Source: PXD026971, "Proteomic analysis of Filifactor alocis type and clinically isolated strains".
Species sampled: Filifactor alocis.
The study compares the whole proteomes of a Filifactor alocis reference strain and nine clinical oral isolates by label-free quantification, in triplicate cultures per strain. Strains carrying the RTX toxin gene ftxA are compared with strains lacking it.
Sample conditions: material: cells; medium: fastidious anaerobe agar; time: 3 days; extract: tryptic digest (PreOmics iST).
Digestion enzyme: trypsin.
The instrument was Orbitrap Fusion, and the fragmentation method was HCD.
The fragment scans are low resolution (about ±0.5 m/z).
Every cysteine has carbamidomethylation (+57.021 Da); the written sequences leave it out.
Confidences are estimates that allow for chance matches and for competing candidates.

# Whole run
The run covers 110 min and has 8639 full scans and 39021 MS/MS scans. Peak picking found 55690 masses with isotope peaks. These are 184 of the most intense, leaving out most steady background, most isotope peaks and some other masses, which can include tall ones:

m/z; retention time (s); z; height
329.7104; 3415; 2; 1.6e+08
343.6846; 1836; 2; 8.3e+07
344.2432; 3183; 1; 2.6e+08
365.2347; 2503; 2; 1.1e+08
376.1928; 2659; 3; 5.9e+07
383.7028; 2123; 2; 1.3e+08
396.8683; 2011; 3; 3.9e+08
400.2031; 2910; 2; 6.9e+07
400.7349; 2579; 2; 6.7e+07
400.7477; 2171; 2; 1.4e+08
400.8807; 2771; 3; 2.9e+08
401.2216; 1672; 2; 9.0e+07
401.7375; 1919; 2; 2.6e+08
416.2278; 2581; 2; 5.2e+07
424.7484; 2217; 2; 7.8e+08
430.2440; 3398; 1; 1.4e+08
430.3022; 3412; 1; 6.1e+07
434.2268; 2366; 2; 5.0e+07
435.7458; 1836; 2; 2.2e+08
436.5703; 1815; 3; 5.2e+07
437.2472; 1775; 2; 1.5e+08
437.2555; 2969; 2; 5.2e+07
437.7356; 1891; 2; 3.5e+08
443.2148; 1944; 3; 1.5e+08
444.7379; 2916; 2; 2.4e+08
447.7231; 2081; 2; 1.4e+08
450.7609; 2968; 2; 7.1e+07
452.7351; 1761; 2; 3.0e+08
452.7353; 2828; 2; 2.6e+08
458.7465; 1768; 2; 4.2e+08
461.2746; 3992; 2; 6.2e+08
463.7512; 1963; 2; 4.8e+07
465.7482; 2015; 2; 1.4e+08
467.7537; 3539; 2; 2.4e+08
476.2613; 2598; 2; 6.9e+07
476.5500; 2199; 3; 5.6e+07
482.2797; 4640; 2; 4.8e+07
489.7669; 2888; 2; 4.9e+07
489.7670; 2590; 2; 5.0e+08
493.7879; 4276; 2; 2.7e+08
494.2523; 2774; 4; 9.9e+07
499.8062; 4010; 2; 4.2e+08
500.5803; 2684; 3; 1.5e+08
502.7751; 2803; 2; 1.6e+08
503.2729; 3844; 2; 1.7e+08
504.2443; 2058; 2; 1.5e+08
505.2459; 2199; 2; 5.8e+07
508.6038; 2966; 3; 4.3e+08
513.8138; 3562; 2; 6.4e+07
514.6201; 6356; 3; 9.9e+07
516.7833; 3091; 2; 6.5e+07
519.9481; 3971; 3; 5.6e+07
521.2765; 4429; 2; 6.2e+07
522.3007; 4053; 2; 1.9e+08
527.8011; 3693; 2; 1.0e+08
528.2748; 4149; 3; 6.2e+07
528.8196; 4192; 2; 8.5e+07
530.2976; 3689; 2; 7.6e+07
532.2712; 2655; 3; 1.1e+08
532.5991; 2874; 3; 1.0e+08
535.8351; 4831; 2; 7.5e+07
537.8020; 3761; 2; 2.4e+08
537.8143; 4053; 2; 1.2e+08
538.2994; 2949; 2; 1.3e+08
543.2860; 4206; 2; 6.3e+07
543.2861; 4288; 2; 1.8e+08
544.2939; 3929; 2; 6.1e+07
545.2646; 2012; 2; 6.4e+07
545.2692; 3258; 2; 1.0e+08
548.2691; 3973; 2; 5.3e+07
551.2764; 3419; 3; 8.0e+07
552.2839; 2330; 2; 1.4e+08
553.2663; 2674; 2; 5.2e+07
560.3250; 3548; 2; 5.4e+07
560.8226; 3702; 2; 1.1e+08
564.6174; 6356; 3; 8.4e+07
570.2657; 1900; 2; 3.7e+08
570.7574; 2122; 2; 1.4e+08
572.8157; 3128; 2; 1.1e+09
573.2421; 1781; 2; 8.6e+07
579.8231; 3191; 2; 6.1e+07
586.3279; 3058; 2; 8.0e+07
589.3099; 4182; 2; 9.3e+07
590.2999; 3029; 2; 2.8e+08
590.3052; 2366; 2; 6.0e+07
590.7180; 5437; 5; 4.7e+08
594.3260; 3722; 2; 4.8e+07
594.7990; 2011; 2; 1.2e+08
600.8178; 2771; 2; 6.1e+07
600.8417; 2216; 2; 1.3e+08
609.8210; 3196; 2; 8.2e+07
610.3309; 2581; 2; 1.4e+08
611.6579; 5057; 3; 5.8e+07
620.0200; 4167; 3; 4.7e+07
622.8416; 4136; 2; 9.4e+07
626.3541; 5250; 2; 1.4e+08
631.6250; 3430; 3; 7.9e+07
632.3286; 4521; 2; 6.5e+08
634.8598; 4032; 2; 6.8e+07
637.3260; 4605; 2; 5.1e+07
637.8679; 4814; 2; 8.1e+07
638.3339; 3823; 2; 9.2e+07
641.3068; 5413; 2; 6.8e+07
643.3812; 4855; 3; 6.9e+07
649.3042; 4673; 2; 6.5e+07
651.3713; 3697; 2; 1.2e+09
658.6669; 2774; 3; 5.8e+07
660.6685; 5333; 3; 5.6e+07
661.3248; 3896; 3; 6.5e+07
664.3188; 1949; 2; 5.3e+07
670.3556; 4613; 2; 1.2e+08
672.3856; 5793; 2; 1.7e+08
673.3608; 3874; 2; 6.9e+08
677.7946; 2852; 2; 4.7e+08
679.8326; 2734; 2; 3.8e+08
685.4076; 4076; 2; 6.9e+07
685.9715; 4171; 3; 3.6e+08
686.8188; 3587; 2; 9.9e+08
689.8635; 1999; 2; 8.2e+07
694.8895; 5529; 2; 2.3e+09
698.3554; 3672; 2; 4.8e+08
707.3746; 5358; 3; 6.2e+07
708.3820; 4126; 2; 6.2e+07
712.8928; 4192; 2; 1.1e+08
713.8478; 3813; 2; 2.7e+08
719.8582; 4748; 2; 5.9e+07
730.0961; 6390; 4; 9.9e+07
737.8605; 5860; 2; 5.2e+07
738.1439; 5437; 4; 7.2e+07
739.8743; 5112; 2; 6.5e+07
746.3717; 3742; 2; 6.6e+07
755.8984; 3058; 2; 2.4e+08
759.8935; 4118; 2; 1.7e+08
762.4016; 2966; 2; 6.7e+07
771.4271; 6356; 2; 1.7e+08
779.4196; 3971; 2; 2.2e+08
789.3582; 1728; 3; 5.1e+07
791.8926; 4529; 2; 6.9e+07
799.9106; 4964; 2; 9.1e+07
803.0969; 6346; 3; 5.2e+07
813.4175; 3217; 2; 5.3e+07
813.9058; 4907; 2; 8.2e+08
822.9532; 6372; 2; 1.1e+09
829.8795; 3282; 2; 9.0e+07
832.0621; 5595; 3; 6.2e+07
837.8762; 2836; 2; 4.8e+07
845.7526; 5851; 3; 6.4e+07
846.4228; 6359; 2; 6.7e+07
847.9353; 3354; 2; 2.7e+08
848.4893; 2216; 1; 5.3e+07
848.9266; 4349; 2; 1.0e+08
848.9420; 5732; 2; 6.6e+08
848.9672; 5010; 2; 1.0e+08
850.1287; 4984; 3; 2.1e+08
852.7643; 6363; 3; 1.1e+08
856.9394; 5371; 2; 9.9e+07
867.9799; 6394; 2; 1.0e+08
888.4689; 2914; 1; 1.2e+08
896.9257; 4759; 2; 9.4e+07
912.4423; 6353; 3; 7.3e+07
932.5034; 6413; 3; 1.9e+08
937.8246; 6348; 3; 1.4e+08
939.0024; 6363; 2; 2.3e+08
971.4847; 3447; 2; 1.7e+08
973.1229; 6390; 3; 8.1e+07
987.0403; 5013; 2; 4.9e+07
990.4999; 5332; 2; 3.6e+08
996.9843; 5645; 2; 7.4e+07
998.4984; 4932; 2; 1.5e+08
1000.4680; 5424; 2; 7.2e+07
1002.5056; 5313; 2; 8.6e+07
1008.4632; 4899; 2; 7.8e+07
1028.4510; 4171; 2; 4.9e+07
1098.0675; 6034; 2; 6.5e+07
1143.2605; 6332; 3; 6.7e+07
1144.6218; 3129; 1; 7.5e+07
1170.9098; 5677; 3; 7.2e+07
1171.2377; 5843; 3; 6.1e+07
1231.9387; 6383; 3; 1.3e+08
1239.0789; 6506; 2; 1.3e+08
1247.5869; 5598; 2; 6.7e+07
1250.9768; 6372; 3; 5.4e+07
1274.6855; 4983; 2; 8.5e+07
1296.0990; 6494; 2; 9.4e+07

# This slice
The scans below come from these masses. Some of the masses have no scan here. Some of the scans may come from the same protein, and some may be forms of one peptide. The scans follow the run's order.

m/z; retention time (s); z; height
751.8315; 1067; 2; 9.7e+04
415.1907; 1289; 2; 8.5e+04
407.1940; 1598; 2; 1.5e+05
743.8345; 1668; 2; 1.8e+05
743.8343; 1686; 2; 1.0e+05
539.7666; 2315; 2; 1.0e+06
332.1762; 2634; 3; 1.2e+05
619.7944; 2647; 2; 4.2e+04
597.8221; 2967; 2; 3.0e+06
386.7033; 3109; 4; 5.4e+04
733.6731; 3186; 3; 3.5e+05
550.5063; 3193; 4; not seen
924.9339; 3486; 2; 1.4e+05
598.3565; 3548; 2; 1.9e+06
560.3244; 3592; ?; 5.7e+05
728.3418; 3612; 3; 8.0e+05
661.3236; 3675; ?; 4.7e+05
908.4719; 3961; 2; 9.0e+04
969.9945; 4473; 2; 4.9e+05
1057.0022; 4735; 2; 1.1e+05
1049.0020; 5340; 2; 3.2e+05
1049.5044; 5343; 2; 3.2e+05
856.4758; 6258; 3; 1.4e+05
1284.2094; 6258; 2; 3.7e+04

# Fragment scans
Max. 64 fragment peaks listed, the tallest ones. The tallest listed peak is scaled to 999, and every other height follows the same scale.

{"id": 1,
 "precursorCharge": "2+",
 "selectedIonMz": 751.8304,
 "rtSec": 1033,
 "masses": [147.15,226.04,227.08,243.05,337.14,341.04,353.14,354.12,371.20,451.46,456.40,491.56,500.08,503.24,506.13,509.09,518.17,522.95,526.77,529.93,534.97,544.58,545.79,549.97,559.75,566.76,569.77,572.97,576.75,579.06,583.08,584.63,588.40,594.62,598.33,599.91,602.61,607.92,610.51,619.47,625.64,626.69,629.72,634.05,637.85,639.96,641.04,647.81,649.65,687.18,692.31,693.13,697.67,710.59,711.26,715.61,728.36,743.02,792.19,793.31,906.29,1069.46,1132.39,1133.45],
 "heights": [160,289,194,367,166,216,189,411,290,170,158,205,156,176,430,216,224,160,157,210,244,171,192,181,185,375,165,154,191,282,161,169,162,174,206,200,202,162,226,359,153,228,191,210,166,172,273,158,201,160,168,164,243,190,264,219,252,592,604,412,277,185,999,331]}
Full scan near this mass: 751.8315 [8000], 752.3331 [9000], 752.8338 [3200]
Fragment assignments: y1 147.15; b2-NH3 226.04; b2 243.05; b3-H2O 353.14; b3-NH3 354.12; b3 371.20; y4 509.09; y9++ 518.17; y10++ 566.76; b6 711.26; parent-H2O++ 743.02; y7 792.19; y8 906.29; y10 1132.39; y10 isotope 1133.45
Interpretation: QNQPENPGESM[Oxidation]QK
Estimated confidence: confident
Alternative assignments: nothing close
From: Membrane protein insertase, YidC/Oxa1 family (HMPREF0389_01248, D6GT11)

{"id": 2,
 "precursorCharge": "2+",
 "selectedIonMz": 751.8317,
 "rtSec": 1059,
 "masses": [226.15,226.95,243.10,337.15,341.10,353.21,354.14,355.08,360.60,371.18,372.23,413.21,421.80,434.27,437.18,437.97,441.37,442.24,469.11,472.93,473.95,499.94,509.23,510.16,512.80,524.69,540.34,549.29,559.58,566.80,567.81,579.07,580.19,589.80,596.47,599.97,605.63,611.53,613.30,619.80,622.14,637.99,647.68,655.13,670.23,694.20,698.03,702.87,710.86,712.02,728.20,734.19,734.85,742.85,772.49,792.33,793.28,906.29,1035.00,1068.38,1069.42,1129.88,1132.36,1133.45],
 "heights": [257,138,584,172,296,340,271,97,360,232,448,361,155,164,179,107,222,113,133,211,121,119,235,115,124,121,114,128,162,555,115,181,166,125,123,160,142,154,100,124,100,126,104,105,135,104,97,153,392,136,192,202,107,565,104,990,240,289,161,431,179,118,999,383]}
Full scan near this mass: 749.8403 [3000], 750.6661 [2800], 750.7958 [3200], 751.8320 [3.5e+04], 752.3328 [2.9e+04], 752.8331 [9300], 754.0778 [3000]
The same precursor as scan 1 and at about the same time. Recurring here: that scan's b2, b3, y4, y7, y8, y10 and y10++.
Fragment assignments: b2-NH3 226.15; b2 243.10; b3-H2O 353.21; b3 371.18; y4 509.23; y10++ 566.80; b6-NH3 694.20; parent-H2O++ 742.85; y7 792.33; y7 isotope 793.28; y8 906.29; y10 1132.36; y10 isotope 1133.45
Interpretation: QNQPENPGESM[Oxidation]QK
Estimated confidence: confident
Alternative assignments: nothing close
From: Membrane protein insertase, YidC/Oxa1 family (HMPREF0389_01248, D6GT11)

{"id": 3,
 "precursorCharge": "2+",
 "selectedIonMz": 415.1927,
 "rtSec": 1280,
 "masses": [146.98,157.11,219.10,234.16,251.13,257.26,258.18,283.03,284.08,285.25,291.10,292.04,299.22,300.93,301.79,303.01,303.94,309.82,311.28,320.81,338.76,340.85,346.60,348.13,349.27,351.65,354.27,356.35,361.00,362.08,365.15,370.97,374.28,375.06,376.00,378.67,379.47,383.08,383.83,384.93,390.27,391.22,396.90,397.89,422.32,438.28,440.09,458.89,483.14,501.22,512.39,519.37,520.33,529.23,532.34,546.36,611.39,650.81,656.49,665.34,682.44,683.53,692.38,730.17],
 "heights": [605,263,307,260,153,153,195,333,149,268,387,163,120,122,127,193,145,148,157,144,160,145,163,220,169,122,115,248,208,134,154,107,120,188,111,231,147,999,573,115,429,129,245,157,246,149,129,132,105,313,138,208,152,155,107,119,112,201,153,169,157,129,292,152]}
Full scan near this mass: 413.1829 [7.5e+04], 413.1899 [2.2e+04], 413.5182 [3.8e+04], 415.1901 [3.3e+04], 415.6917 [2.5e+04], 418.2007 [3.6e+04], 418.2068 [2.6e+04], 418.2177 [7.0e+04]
Fragment assignments: y1 146.98; y2 234.16; a2 283.03; y3 291.10; b2 311.28; y4 390.27; y4 isotope 391.22; b3 440.09; y5 519.37; b6-H2O or y6-NH3 665.34; y6 682.44
Interpretation: M[Oxidation]YEVGSK
Estimated confidence: confident
Alternative assignments: nothing close
From: TFIIB-type zinc ribbon-containing protein (HMPREF0389_01375, D6GTD7)

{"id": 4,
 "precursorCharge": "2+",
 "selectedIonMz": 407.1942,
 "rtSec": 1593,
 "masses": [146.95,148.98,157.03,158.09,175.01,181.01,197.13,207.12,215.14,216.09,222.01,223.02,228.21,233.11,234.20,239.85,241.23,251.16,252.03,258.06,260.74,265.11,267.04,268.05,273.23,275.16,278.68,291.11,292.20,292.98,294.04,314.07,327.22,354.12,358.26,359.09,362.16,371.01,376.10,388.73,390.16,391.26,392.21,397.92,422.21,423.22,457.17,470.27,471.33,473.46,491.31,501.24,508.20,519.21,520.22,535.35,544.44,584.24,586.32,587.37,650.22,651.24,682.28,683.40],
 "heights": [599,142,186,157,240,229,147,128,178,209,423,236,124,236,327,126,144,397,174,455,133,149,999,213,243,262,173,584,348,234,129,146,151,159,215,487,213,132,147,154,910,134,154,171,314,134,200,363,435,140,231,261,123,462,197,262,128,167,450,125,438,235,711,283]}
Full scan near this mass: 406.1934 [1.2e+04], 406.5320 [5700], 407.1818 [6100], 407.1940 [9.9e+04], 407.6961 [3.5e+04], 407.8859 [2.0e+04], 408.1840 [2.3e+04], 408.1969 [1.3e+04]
Compared with scan 3, the neutral mass is about 16.00 Da lighter. The peaks in common include scan 3's y1, y2, y3, y4, y5 and y6.
Fragment assignments: y1 146.95; y2-H2O 216.09; y2 234.20; a2 267.04; y3 291.11; y4 390.16; y4 isotope 391.26; y5-H2O 501.24; y5 519.21; y5 isotope 520.22; y6 682.28; y6 isotope 683.40
Interpretation: MYEVGSK
Estimated confidence: confident
Alternative assignments: nothing close
From: TFIIB-type zinc ribbon-containing protein (HMPREF0389_01375, D6GTD7)

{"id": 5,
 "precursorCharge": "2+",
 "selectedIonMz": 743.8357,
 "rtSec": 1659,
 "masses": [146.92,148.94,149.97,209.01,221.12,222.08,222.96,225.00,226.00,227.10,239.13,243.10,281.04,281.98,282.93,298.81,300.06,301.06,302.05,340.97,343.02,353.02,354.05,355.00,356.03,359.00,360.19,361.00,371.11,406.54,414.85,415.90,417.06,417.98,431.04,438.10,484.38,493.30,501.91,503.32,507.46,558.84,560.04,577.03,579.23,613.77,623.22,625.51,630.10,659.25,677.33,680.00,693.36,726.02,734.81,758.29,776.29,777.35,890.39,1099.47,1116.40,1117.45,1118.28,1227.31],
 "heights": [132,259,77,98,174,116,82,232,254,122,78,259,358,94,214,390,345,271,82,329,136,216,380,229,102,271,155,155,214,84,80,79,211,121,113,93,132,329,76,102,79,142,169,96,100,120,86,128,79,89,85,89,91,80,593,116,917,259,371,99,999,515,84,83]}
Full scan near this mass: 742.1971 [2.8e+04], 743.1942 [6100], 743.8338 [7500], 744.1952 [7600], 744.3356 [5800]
Against scan 1, the neutral mass is about 15.99 Da lighter. Recurring here: that scan's b2 and b3. Moved by the same mass, divided by the ion's charge: that scan's y4 to 493.30, y7 to 776.29, y8 to 890.39, y10 to 1116.40, y10++ to 558.84.
Fragment assignments: b2-H2O 225.00; b2-NH3 226.00; b2 243.10; b3-NH3 354.05; b3 371.11; y4 493.30; y10++ 558.84; b5-H2O 579.23; y12++ 680.00; b6-H2O 693.36; parent-H2O++ 734.81; y7-H2O 758.29; y7 776.29; y7 isotope 777.35; y8 890.39; y10-NH3 1099.47; y10 1116.40; y10 isotope 1117.45
Interpretation: QNQPENPGESMQK
Estimated confidence: confident
Alternative assignments: nothing close
From: Membrane protein insertase, YidC/Oxa1 family (HMPREF0389_01248, D6GT11)

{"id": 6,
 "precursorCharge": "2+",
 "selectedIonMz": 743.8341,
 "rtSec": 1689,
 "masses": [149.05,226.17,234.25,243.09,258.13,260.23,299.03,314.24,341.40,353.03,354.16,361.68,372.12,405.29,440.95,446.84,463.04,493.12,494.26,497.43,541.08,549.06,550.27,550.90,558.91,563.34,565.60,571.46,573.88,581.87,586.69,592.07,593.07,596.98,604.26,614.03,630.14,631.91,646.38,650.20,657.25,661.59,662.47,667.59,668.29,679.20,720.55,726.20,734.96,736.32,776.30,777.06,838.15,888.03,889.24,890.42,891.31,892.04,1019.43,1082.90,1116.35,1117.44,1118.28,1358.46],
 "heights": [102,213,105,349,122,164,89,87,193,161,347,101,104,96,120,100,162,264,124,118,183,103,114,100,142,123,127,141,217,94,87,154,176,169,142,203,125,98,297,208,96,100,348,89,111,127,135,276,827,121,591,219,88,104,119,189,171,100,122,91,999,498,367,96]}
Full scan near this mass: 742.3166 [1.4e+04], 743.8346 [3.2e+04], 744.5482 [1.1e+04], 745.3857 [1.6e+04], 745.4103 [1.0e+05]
Same precursor as scan 5. Recurring here: scan 5's b2, y4, y7, y8, y10 and y10++.
Fragment assignments: b2 243.09; y2-NH3 258.13; b3-H2O 353.03; b3-NH3 354.16; y4 493.12; y10++ 558.91; b5 596.98; y5-H2O 604.26; y6 679.20; parent-H2O++ 734.96; y7 776.30; y8 890.42; y9 1019.43; y10 1116.35; y10 isotope 1117.44; y12 1358.46
Interpretation: QNQPENPGESMQK
Estimated confidence: confident
Alternative assignments: nothing close
From: Membrane protein insertase, YidC/Oxa1 family (HMPREF0389_01248, D6GT11)

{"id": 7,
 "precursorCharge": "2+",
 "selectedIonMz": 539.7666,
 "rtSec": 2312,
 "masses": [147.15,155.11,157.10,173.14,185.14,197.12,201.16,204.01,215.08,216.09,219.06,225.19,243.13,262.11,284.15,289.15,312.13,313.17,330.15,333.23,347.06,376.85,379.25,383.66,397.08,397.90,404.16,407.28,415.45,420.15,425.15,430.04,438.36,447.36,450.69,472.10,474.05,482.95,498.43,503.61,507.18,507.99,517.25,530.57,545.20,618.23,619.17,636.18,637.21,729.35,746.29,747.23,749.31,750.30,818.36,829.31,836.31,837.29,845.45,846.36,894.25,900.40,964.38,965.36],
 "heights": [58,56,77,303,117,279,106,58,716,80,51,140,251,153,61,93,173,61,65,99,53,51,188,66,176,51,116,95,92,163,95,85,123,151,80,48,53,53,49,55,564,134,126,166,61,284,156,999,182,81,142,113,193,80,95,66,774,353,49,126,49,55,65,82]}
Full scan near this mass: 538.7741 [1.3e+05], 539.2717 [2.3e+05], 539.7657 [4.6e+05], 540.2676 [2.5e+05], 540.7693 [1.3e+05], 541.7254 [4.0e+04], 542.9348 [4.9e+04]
Fragment assignments: y1 147.15; a2 215.08; b2 243.13; y2 262.11; b3-H2O 312.13; b3 330.15; y3 333.23; y4 420.15; b4-H2O 425.15; y5 507.18; y5 isotope 507.99; parent-H2O++ 530.57; y6-H2O 618.23; y6 636.18; y6 isotope 637.21; b7 746.29; y7 749.31; y7 isotope 750.30; y8-H2O 818.36; y8 836.31; y8 isotope 837.29
Interpretation: ELSIESSADK
Estimated confidence: confident
Alternative assignments: nothing close
From: TFIIB-type zinc ribbon-containing protein (HMPREF0389_01375, D6GTD7)

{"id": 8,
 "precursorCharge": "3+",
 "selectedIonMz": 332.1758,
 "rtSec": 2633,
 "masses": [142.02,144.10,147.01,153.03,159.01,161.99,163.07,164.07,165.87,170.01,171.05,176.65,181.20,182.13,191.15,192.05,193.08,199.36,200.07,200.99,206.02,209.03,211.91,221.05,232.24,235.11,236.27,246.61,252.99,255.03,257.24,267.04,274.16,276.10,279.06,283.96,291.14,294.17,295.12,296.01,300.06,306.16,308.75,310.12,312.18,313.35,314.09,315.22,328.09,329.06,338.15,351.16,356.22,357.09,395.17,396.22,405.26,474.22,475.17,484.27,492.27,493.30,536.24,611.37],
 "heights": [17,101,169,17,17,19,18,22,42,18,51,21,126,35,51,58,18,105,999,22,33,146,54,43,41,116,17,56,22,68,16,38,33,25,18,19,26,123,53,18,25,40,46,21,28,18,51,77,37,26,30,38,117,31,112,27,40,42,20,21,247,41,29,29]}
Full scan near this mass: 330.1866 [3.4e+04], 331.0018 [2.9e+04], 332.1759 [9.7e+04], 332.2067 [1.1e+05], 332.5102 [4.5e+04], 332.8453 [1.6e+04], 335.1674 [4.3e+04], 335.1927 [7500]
Fragment assignments: y1 147.01; y4++ 246.61; y2-H2O 276.10; y2 294.17; a3 338.15; y3 395.17; y3 isotope 396.22; y4 492.27; y4 isotope 493.30
Interpretation: FFAHPTFK
Estimated confidence: confident
Alternative assignments: nothing close
From: TFIIB-type zinc ribbon-containing protein (HMPREF0389_01375, D6GTD7)

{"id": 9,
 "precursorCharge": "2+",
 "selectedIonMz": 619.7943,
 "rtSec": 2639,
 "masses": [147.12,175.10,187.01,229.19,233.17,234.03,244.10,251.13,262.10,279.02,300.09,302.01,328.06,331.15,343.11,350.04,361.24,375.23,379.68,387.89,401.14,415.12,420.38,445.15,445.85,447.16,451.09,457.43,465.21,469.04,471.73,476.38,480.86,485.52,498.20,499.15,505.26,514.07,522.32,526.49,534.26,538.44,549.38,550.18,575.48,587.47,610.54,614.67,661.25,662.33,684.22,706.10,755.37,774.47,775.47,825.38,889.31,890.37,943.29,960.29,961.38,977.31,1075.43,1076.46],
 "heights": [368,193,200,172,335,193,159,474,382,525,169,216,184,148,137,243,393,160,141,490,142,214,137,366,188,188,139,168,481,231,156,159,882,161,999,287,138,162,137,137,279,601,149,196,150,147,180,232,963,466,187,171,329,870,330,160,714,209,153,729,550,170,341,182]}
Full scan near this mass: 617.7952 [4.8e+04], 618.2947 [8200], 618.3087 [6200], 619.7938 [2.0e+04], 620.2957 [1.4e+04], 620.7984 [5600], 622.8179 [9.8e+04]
Fragment assignments: y1 175.10; y2-H2O 244.10; a2 251.13; y2 262.10; b2 279.02; y5++ 331.15; y3-H2O 343.11; b3 350.04; y3 361.24; y6++ 387.89; y7++ 445.15; b4-H2O 447.16; b4 465.21; y8++ 480.86; y4 498.20; y4 isotope 499.15; y9++ 538.44; a5 550.18; y5 661.25; y5 isotope 662.33; y6 774.47; y6 isotope 775.47; y7 889.31; y7 isotope 890.37; y8 960.29; y8 isotope 961.38; b8 977.31; y9 1075.43; y9 isotope 1076.46
Interpretation: YDADLYHVSR
Estimated confidence: confident
Alternative assignments: nothing close
From: TFIIB-type zinc ribbon-containing protein (HMPREF0389_01375, D6GTD7)

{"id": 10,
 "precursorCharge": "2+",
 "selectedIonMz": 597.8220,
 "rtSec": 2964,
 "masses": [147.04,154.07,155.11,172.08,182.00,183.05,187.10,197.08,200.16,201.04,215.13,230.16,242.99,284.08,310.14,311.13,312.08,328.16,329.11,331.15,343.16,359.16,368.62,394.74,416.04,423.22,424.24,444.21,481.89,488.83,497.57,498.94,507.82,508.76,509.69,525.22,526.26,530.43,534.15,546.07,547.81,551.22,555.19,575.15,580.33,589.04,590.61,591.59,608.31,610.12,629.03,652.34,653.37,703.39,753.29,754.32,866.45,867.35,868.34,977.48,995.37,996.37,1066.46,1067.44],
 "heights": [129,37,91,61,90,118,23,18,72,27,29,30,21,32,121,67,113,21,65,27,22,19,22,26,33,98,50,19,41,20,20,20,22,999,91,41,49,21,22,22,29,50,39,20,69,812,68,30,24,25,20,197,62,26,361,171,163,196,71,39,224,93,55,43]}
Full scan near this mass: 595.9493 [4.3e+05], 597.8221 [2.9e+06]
Fragment assignments: y1 147.04; a2 172.08; b2-H2O 182.00; b2-NH3 183.05; b2 200.16; y2 310.14; b3-NH3 312.08; b3 329.11; y3 423.22; b5-H2O 525.22; b5-NH3 526.26; y4 551.22; parent-H2O++ 589.04; y5 652.34; y5 isotope 653.37; y6 753.29; y7 866.45; b8-H2O 867.35; y8-H2O 977.48; y8 995.37; y8 isotope 996.37; y9 1066.46; y9 isotope 1067.44
Interpretation: QAELTTQLYK
Estimated confidence: confident
Alternative assignments: nothing close
From: Membrane protein insertase, YidC/Oxa1 family (HMPREF0389_01248, D6GT11)

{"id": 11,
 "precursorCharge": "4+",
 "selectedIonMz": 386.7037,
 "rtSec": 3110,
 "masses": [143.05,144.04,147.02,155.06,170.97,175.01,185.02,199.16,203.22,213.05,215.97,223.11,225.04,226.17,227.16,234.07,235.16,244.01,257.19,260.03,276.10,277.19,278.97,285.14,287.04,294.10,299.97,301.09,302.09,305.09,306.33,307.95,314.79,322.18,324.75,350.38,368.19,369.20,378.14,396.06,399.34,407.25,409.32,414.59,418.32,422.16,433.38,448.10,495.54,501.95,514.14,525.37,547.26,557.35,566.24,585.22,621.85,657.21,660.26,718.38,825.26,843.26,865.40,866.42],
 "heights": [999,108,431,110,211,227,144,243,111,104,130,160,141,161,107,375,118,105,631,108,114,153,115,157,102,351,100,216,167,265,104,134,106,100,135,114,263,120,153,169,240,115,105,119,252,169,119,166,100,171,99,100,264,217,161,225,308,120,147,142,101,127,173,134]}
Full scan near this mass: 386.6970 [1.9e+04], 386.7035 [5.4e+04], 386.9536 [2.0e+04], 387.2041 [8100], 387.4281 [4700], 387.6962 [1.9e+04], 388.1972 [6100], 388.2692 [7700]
Fragment assignments: a2 143.05; y1 147.02; b2 170.97; y2 234.07; y3 305.09; y4 418.32; y7++ 433.38; y8++ 501.95; y9++ 566.24; y10-H2O++ 621.85; y6 718.38; y7 865.40
Interpretation: IGIEEHFYHIASK
Estimated confidence: confident
Alternative assignments: nothing close
From: YoaR-like putative peptidoglycan binding domain-containing protein (HMPREF0389_00411, D6GS55)

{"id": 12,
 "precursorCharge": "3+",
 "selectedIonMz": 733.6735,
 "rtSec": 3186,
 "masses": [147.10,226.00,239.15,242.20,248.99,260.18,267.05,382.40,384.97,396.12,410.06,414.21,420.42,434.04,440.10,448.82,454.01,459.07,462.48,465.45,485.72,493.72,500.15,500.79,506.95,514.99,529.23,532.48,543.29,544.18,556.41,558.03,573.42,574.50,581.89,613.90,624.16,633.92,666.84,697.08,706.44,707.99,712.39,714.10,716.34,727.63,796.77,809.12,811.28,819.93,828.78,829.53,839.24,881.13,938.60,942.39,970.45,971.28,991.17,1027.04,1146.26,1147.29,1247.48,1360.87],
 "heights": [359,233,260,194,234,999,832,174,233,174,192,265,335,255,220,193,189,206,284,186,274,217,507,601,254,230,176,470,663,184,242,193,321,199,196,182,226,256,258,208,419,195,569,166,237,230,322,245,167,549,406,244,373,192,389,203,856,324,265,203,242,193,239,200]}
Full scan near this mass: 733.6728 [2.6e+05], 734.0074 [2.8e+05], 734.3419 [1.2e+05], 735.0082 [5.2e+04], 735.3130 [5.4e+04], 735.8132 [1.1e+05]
Fragment assignments: y1 147.10; a2 239.15; y2-H2O 242.20; b2-H2O 248.99; y2 260.18; b2 267.05; b3-H2O 396.12; b3 414.21; b7++ 420.42; b4 543.29; b4 isotope 544.18; y11++ 624.16; y13++ 716.34; parent-H2O+++ 727.63; b14++ 819.93; y15++ 828.78; b7 839.24; y8 942.39; b17++ 970.45; b18++ 1027.04; y11 1247.48
Interpretation: HEFEPQALTGM[Oxidation]HEDVSDIK
Estimated confidence: confident
Alternative assignments: nothing close
From: TFIIB-type zinc ribbon-containing protein (HMPREF0389_01375, D6GTD7)

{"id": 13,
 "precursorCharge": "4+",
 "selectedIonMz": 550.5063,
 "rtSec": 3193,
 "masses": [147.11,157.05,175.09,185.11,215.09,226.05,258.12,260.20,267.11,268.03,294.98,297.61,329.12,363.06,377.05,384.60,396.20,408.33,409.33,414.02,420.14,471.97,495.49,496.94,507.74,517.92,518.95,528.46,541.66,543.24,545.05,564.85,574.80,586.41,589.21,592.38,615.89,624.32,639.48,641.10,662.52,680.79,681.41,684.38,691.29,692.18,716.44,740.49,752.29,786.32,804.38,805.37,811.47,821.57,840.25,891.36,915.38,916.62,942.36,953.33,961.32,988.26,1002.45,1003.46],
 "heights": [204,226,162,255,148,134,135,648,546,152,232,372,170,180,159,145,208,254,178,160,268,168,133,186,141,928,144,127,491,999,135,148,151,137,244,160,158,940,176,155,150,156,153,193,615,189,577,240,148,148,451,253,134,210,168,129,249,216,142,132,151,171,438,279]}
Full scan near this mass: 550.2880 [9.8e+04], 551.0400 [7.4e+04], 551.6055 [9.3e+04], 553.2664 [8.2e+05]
The same neutral mass as scan 12, in a different charge state and at about the same time. Shared peaks include that scan's b2, b4, y1, y2, y8, y11++ and y13++.
Fragment assignments: y1 147.11; y2 260.20; b2 267.11; b3-H2O 396.20; b4 543.24; y11++ 624.32; y12++ 680.79; y13++ 716.44; y7 805.37; y8 942.36
Interpretation: HEFEPQALTGM[Oxidation]HEDVSDIK
Estimated confidence: confident
Alternative assignments: nothing close
From: TFIIB-type zinc ribbon-containing protein (HMPREF0389_01375, D6GTD7)

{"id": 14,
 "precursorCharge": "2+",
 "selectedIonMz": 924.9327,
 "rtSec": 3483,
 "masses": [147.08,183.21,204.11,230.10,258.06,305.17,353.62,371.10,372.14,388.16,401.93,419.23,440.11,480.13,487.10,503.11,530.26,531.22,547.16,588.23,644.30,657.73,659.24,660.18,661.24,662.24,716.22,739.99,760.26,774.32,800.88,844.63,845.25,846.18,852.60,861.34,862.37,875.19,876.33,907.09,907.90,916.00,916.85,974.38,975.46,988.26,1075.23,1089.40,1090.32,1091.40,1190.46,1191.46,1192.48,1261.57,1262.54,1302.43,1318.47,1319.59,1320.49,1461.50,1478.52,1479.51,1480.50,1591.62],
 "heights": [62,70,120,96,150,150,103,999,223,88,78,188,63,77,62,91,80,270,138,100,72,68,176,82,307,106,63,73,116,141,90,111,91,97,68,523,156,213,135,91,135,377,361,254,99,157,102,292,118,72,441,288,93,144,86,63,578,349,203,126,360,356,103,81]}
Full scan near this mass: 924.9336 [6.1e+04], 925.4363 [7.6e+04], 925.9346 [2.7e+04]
Fragment assignments: y1 147.08; y2 204.11; a2 230.10; b2 258.06; y3 305.17; b3 371.10; b3 isotope 372.14; y4-NH3 401.93; y4 419.23; a4 503.11; y5-NH3 530.26; b4 531.22; y5 547.16; b5 588.23; y6-NH3 644.30; b6 659.24; b6 isotope 660.18; y6 661.24; y6 isotope 662.24; y14++ 739.99; b7 760.26; y7 774.32; y8 861.34; y8 isotope 862.37; b8 875.19; b8 isotope 876.33; parent-H2O++ 916.00; y9 974.38; y9 isotope 975.46; b9 988.26; b10 1075.23; y10 1089.40; y10 isotope 1090.32; y11 1190.46; y11 isotope 1191.46; y12 1261.57; y12 isotope 1262.54; b12 1302.43; y13 1318.47; y13 isotope 1319.59; y14-NH3 1461.50; y14 1478.52; y14 isotope 1479.51; y15 1591.62
Interpretation: CPLCGATDISLNQNTGK
Estimated confidence: confident
Alternative assignments: nothing close
From: TFIIB-type zinc ribbon-containing protein (HMPREF0389_01375, D6GTD7)

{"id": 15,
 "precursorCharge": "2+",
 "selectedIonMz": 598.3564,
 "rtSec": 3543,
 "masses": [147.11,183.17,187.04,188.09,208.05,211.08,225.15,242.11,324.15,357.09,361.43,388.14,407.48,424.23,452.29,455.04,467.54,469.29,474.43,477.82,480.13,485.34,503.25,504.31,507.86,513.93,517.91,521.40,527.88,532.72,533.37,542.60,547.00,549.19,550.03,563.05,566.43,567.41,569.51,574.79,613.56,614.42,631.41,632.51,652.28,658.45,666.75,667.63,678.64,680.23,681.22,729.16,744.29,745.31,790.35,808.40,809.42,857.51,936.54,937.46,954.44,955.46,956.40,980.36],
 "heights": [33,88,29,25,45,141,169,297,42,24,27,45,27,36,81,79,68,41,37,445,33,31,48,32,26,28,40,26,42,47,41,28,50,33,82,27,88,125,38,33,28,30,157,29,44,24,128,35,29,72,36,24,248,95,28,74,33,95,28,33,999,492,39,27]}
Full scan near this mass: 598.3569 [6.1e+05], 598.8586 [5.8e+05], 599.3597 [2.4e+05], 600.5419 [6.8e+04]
Fragment assignments: y1 147.11; b2-NH3 225.15; b2 242.11; y3 388.14; a4 424.23; b4 452.29; y8++ 477.82; y4 503.25; y5 631.41; y5 isotope 632.51; y6 744.29; y6 isotope 745.31; b7-H2O 790.35; b7 808.40; b7 isotope 809.42; y7 857.51; y8-H2O 936.54; y8-NH3 937.46; y8 954.44; y8 isotope 955.46
Interpretation: IQPLIQDIQK
Estimated confidence: confident
Alternative assignments: nothing close
From: Membrane protein insertase, YidC/Oxa1 family (HMPREF0389_01248, D6GT11)

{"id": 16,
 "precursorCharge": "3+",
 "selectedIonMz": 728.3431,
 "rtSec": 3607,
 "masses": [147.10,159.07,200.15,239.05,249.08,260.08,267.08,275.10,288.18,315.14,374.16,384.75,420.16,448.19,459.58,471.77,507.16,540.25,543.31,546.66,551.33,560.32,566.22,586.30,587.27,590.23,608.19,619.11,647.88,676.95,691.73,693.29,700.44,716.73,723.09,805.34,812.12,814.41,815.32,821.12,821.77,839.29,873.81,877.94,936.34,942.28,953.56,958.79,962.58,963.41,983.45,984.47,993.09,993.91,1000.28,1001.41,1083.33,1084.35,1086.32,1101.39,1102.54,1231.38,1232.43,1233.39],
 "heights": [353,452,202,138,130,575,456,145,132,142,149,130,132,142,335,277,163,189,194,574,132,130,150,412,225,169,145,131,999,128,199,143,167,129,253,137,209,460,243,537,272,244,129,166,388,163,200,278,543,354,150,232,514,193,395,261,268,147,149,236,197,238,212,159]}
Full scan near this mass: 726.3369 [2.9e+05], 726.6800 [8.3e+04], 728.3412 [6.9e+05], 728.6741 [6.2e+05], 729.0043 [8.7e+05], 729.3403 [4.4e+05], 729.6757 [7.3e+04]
Against scan 13, the neutral mass is about 15.99 Da lighter. The peaks in common include scan 13's b2, y1, y2, y7 and y8.
Fragment assignments: y1 147.10; a2 239.05; b2-H2O 249.08; y2 260.08; b2 267.08; b6++ 384.75; b7++ 420.16; y8++ 471.77; b10-H2O++ 546.66; y10++ 566.22; y7 805.34; b14++ or y15-H2O++ 812.12; y15++ 821.12; b7 839.29; y8 942.28; b17-H2O++ 953.56; y17++ 958.79; b17++ 962.58; y11 1231.38; y11 isotope 1232.43
Interpretation: HEFEPQALTGMHEDVSDIK
Estimated confidence: confident
Alternative assignments: nothing close
From: TFIIB-type zinc ribbon-containing protein (HMPREF0389_01375, D6GTD7)

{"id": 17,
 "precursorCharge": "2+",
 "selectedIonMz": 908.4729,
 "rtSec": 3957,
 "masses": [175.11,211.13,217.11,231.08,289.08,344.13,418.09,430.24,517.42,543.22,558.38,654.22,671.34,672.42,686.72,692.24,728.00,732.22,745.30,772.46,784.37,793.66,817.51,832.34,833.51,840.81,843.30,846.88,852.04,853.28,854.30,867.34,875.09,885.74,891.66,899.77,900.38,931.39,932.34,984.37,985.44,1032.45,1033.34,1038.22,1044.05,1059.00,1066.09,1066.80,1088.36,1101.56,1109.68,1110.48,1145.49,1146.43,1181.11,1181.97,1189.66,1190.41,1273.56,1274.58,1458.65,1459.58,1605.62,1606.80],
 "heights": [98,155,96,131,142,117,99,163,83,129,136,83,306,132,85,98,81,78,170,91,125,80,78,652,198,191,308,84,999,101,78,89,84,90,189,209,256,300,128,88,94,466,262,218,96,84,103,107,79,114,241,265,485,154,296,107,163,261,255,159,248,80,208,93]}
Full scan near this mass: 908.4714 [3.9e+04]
Fragment assignments: y1 175.11; b2 211.13; y2 289.08; y3 418.09; b5 543.22; b6-NH3 654.22; b6 671.34; b6 isotope 672.42; y6 745.30; b7 784.37; y7 832.34; y7 isotope 833.51; y15++ 852.04; b8-H2O 867.34; y8 931.39; y8 isotope 932.34; b9 984.37; y9 1032.45; y9 isotope 1033.34; y10 1145.49; y10 isotope 1146.43; y11 1273.56; y11 isotope 1274.58; y13 1458.65; y13 isotope 1459.58; y14 1605.62; y14 isotope 1606.80
Interpretation: IPFGQQLTVSNNVENR
Estimated confidence: confident
Alternative assignments: nothing close
From: YoaR-like putative peptidoglycan binding domain-containing protein (HMPREF0389_00411, D6GS55)

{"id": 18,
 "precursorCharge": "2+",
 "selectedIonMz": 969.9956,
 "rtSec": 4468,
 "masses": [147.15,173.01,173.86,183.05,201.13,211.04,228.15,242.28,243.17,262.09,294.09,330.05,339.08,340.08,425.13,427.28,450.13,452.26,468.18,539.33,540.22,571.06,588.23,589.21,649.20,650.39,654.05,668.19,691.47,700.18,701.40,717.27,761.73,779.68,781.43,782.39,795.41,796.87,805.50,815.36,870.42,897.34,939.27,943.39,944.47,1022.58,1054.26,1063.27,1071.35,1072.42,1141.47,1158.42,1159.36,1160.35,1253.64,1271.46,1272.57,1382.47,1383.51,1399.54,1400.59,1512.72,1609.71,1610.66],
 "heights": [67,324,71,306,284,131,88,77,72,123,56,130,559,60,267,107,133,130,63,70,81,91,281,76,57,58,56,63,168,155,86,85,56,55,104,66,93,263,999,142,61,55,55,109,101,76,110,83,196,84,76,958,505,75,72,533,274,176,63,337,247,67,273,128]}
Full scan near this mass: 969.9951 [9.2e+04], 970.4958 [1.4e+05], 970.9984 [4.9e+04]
Fragment assignments: y1 147.15; a2 173.01; b2-H2O 183.05; b2 201.13; y2 262.09; b3 330.05; y3 425.13; b4 427.28; b5 540.22; y4 588.23; y4 isotope 589.21; b6-H2O 650.39; b6 668.19; y11-H2O++ 691.47; y11++ 700.18; b7 781.43; b7 isotope 782.39; y13++ 805.50; y6 815.36; y7 943.39; y8 1071.35; y8 isotope 1072.42; y9-NH3 1141.47; y9 1158.42; y9 isotope 1159.36; y10-H2O 1253.64; y10 1271.46; y10 isotope 1272.57; y11-NH3 1382.47; y11-NH3 isotope 1383.51; y11 1399.54; y11 isotope 1400.59; y12 1512.72; y13 1609.71; y13 isotope 1610.66
Interpretation: SLEPIQISQQNLYYDK
Estimated confidence: confident
Alternative assignments: nothing close
From: YoaR-like putative peptidoglycan binding domain-containing protein (HMPREF0389_00411, D6GS55)

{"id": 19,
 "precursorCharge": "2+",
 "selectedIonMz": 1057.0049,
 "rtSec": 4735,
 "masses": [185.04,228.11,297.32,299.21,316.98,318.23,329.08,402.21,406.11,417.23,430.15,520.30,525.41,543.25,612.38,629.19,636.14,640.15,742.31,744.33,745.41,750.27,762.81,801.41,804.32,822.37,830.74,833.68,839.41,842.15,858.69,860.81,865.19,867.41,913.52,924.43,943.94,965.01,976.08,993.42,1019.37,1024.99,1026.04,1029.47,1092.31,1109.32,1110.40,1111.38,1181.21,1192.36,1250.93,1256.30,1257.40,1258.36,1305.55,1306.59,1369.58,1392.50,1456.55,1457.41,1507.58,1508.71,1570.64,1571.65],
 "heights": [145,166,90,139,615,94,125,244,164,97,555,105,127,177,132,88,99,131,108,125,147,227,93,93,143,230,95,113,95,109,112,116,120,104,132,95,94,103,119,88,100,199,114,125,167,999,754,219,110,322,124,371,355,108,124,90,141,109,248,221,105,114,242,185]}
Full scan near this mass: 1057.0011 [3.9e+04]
Fragment assignments: b2-H2O 185.04; y2-H2O 228.11; b3 316.98; a4 402.21; y3 406.11; b4 430.15; y4 520.30; b5 543.25; a6 or y10++ 629.19; b7 744.33; y6 750.27; b8-H2O 839.41; y7 865.19; y9 1109.32; y9 isotope 1110.40; y10 1256.30; y10 isotope 1257.40; y11 1369.58; y12 1456.55; y12 isotope 1457.41; y13 1570.64; y13 isotope 1571.65
Interpretation: TTNIINSIM[Oxidation]PFDTENCVK
Estimated confidence: confident
Alternative assignments: nothing close
From: TFIIB-type zinc ribbon-containing protein (HMPREF0389_01375, D6GTD7)

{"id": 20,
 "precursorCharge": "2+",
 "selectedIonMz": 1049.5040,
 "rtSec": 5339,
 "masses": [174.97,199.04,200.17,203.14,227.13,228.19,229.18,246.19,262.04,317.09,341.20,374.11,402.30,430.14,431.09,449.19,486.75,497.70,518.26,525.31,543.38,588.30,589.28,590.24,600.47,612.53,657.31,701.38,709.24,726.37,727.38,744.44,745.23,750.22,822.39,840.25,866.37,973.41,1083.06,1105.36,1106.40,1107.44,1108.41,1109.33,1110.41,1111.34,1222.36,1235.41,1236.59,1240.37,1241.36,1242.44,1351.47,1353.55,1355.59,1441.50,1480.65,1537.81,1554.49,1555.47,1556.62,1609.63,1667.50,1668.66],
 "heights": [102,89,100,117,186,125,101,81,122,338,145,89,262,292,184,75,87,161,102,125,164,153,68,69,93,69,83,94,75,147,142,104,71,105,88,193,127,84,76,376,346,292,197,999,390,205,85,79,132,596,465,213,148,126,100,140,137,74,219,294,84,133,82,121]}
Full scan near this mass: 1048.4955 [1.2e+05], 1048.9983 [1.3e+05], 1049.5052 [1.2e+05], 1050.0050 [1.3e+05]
Fragment assignments: a2 174.97; b2 203.14; y2 246.19; b3 317.09; b4 430.14; b5-H2O 525.31; b5 543.38; b6 657.31; b7-H2O 726.37; b7 744.44; y6 750.22; b8-NH3 840.25; y9 1109.33; y9 isotope 1110.41; y10-H2O 1222.36; y10 1240.37; y10 isotope 1241.36; y11 1353.55; y13 1554.49; y14 1667.50
Interpretation: TTNIINSIMPFDTENCVK with an M+1 precursor
Estimated confidence: confident
Alternative assignments: nothing close
From: TFIIB-type zinc ribbon-containing protein (HMPREF0389_01375, D6GTD7)

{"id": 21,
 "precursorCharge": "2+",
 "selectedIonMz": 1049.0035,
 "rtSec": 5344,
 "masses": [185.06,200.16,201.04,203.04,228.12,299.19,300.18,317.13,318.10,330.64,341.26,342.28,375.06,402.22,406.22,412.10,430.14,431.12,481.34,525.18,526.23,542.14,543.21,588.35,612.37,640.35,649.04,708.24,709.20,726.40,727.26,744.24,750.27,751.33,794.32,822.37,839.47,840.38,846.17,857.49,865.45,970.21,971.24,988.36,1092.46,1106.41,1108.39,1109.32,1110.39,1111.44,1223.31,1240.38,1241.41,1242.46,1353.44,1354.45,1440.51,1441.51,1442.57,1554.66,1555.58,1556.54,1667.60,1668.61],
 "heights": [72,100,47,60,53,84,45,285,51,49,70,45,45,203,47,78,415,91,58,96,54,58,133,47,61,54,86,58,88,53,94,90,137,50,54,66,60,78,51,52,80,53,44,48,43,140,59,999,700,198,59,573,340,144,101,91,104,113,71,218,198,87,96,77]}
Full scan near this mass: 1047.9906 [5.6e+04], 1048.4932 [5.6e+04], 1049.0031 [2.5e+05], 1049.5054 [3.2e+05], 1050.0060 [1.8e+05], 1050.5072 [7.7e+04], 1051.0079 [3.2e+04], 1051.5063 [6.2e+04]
Compared with scan 19, this peptide measures about 16.00 Da lighter. The peaks in common include scan 19's b3, b4, b5, b7, y3, y6 and y9. Moved by the same mass: scan 19's y10 to 1240.38, y11 to 1353.44, y12 to 1440.51, y13 to 1554.66.
Fragment assignments: b2-H2O 185.06; b2 203.04; y2-H2O 228.12; b3 317.13; a4 402.22; y3 406.22; b4-H2O 412.10; b4 430.14; b4 isotope 431.12; b5-H2O 525.18; b5 543.21; b6-NH3 640.35; y5 649.04; b7-H2O 726.40; b7-NH3 727.26; b7 744.24; y6 750.27; y6 isotope 751.33; b8-H2O 839.47; b8-NH3 840.38; b8 857.49; b9 988.36; y9-NH3 1092.46; y9 1109.32; y9 isotope 1110.39; y10-NH3 1223.31; y10 1240.38; y10 isotope 1241.41; y11 1353.44; y11 isotope 1354.45; y12 1440.51; y12 isotope 1441.51; y13 1554.66; y13 isotope 1555.58; y14 1667.60; y14 isotope 1668.61
Interpretation: TTNIINSIMPFDTENCVK
Estimated confidence: confident
Alternative assignments: nothing close
From: TFIIB-type zinc ribbon-containing protein (HMPREF0389_01375, D6GTD7)

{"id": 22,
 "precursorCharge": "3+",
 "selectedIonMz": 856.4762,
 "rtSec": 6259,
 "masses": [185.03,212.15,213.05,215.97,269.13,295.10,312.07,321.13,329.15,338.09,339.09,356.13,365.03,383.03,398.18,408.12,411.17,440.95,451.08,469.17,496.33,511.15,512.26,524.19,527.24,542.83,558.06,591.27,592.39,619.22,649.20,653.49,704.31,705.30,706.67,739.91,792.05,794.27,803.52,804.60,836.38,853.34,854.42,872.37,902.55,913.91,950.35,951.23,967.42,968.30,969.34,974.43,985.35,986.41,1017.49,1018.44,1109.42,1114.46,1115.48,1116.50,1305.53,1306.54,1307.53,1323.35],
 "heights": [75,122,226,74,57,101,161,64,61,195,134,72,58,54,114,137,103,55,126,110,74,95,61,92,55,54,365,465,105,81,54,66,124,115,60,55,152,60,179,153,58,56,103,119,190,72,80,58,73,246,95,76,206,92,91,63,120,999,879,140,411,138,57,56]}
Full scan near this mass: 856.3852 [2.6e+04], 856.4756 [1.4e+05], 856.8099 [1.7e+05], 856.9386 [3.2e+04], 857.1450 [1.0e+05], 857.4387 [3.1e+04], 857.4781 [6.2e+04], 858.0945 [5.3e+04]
Fragment assignments: b2 215.97; b3-NH3 312.07; b4-H2O 398.18; b5-H2O 511.15; y10++ 558.06; y5 591.27; y5 isotope 592.39; y6 704.31; y15++ 792.05; y7 803.52; b8-H2O 854.42; b8 872.37; y8 902.55; b9-H2O 967.42; b9 985.35; b9 isotope 986.41; y9 1017.49; y9 isotope 1018.44; y10 1114.46; y10 isotope 1115.48
Interpretation: NTLSINTQIPNGSIPDVVLPFSIK
Estimated confidence: fairly confident
Alternative assignments: nothing close
From: TFIIB-type zinc ribbon-containing protein (HMPREF0389_01375, D6GTD7)

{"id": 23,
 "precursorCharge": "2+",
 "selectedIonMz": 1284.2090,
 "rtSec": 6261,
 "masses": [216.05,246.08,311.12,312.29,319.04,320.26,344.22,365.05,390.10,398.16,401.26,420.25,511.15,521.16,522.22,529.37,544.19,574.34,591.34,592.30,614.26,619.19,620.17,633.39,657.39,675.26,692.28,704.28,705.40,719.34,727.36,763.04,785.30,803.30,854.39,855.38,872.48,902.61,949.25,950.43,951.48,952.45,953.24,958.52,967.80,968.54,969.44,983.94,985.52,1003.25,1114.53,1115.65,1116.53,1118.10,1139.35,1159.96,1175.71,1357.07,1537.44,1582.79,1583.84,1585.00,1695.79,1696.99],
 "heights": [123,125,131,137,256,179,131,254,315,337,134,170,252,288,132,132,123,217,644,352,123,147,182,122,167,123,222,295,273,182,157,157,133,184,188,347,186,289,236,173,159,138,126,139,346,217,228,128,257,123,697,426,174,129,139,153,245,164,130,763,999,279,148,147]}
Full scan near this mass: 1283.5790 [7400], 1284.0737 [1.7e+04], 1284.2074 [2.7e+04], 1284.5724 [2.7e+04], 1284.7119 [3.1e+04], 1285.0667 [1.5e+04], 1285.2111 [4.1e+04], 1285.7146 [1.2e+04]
Same neutral mass as scan 22, in a different charge state and at about the same time. The peaks in common include that scan's b2, b8, b9, y5, y6, y7, y8 and y10.
Fragment assignments: b2 216.05; b3-H2O 311.12; b3-NH3 312.29; b4-H2O 398.16; b5-H2O 511.15; b5 529.37; y5-NH3 574.34; y5 591.34; y6 704.28; b7-NH3 727.36; y7 803.30; b8-H2O 854.39; b8-NH3 855.38; b8 872.48; y8 902.61; b9-NH3 968.54; b9 985.52; y10 1114.53; y10 isotope 1115.65; y15 1582.79; y16 1695.79
Interpretation: NTLSINTQIPNGSIPDVVLPFSIK
Estimated confidence: fairly confident
Alternative assignments: nothing close
From: TFIIB-type zinc ribbon-containing protein (HMPREF0389_01375, D6GTD7)

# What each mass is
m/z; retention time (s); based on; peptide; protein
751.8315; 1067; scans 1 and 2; QNQPENPGESM[Oxidation]QK; Membrane protein insertase, YidC/Oxa1 family (D6GT11)
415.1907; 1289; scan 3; M[Oxidation]YEVGSK; TFIIB-type zinc ribbon-containing protein (D6GTD7)
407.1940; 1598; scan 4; MYEVGSK; TFIIB-type zinc ribbon-containing protein (D6GTD7)
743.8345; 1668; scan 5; QNQPENPGESMQK; Membrane protein insertase, YidC/Oxa1 family (D6GT11)
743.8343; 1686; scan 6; QNQPENPGESMQK; Membrane protein insertase, YidC/Oxa1 family (D6GT11)
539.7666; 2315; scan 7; ELSIESSADK; TFIIB-type zinc ribbon-containing protein (D6GTD7)
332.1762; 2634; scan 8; FFAHPTFK; TFIIB-type zinc ribbon-containing protein (D6GTD7)
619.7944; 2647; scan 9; YDADLYHVSR; TFIIB-type zinc ribbon-containing protein (D6GTD7)
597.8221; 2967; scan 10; QAELTTQLYK; Membrane protein insertase, YidC/Oxa1 family (D6GT11)
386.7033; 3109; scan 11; IGIEEHFYHIASK; YoaR-like putative peptidoglycan binding domain-containing protein (D6GS55)
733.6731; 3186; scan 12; HEFEPQALTGM[Oxidation]HEDVSDIK; TFIIB-type zinc ribbon-containing protein (D6GTD7)
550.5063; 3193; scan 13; HEFEPQALTGM[Oxidation]HEDVSDIK; TFIIB-type zinc ribbon-containing protein (D6GTD7)
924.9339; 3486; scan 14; CPLCGATDISLNQNTGK; TFIIB-type zinc ribbon-containing protein (D6GTD7)
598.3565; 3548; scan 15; IQPLIQDIQK; Membrane protein insertase, YidC/Oxa1 family (D6GT11)
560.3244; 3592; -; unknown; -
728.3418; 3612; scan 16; HEFEPQALTGMHEDVSDIK; TFIIB-type zinc ribbon-containing protein (D6GTD7)
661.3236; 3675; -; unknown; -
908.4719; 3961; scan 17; IPFGQQLTVSNNVENR; YoaR-like putative peptidoglycan binding domain-containing protein (D6GS55)
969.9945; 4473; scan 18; SLEPIQISQQNLYYDK; YoaR-like putative peptidoglycan binding domain-containing protein (D6GS55)
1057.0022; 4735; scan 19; TTNIINSIM[Oxidation]PFDTENCVK; TFIIB-type zinc ribbon-containing protein (D6GTD7)
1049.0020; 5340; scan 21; TTNIINSIMPFDTENCVK; TFIIB-type zinc ribbon-containing protein (D6GTD7)
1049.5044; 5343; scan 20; TTNIINSIMPFDTENCVK with an M+1 precursor; TFIIB-type zinc ribbon-containing protein (D6GTD7)
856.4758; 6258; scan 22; NTLSINTQIPNGSIPDVVLPFSIK; TFIIB-type zinc ribbon-containing protein (D6GTD7)
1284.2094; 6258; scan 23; NTLSINTQIPNGSIPDVVLPFSIK; TFIIB-type zinc ribbon-containing protein (D6GTD7)

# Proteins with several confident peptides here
- Scans 1, 2, 5, 6, 10 and 15: 3 peptides of Membrane protein insertase, YidC/Oxa1 family (HMPREF0389_01248, D6GT11). These scans cover residues 45-54, 63-72 and 174-186 of its 243 residues.
- Scans 3, 4, 7, 8, 9, 12, 13, 14, 16, 19, 20, 21, 22 and 23: 8 peptides of TFIIB-type zinc ribbon-containing protein (HMPREF0389_01375, D6GTD7). These scans cover residues 39-55, 63-81, 128-151, 168-175, 211-217, 225-234, 242-251 and 260-277 of its 478 residues.
- Scans 11, 17 and 18: 3 peptides of YoaR-like putative peptidoglycan binding domain-containing protein (HMPREF0389_00411, D6GS55). These scans cover residues 40-52, 120-135 and 249-264 of its 352 residues.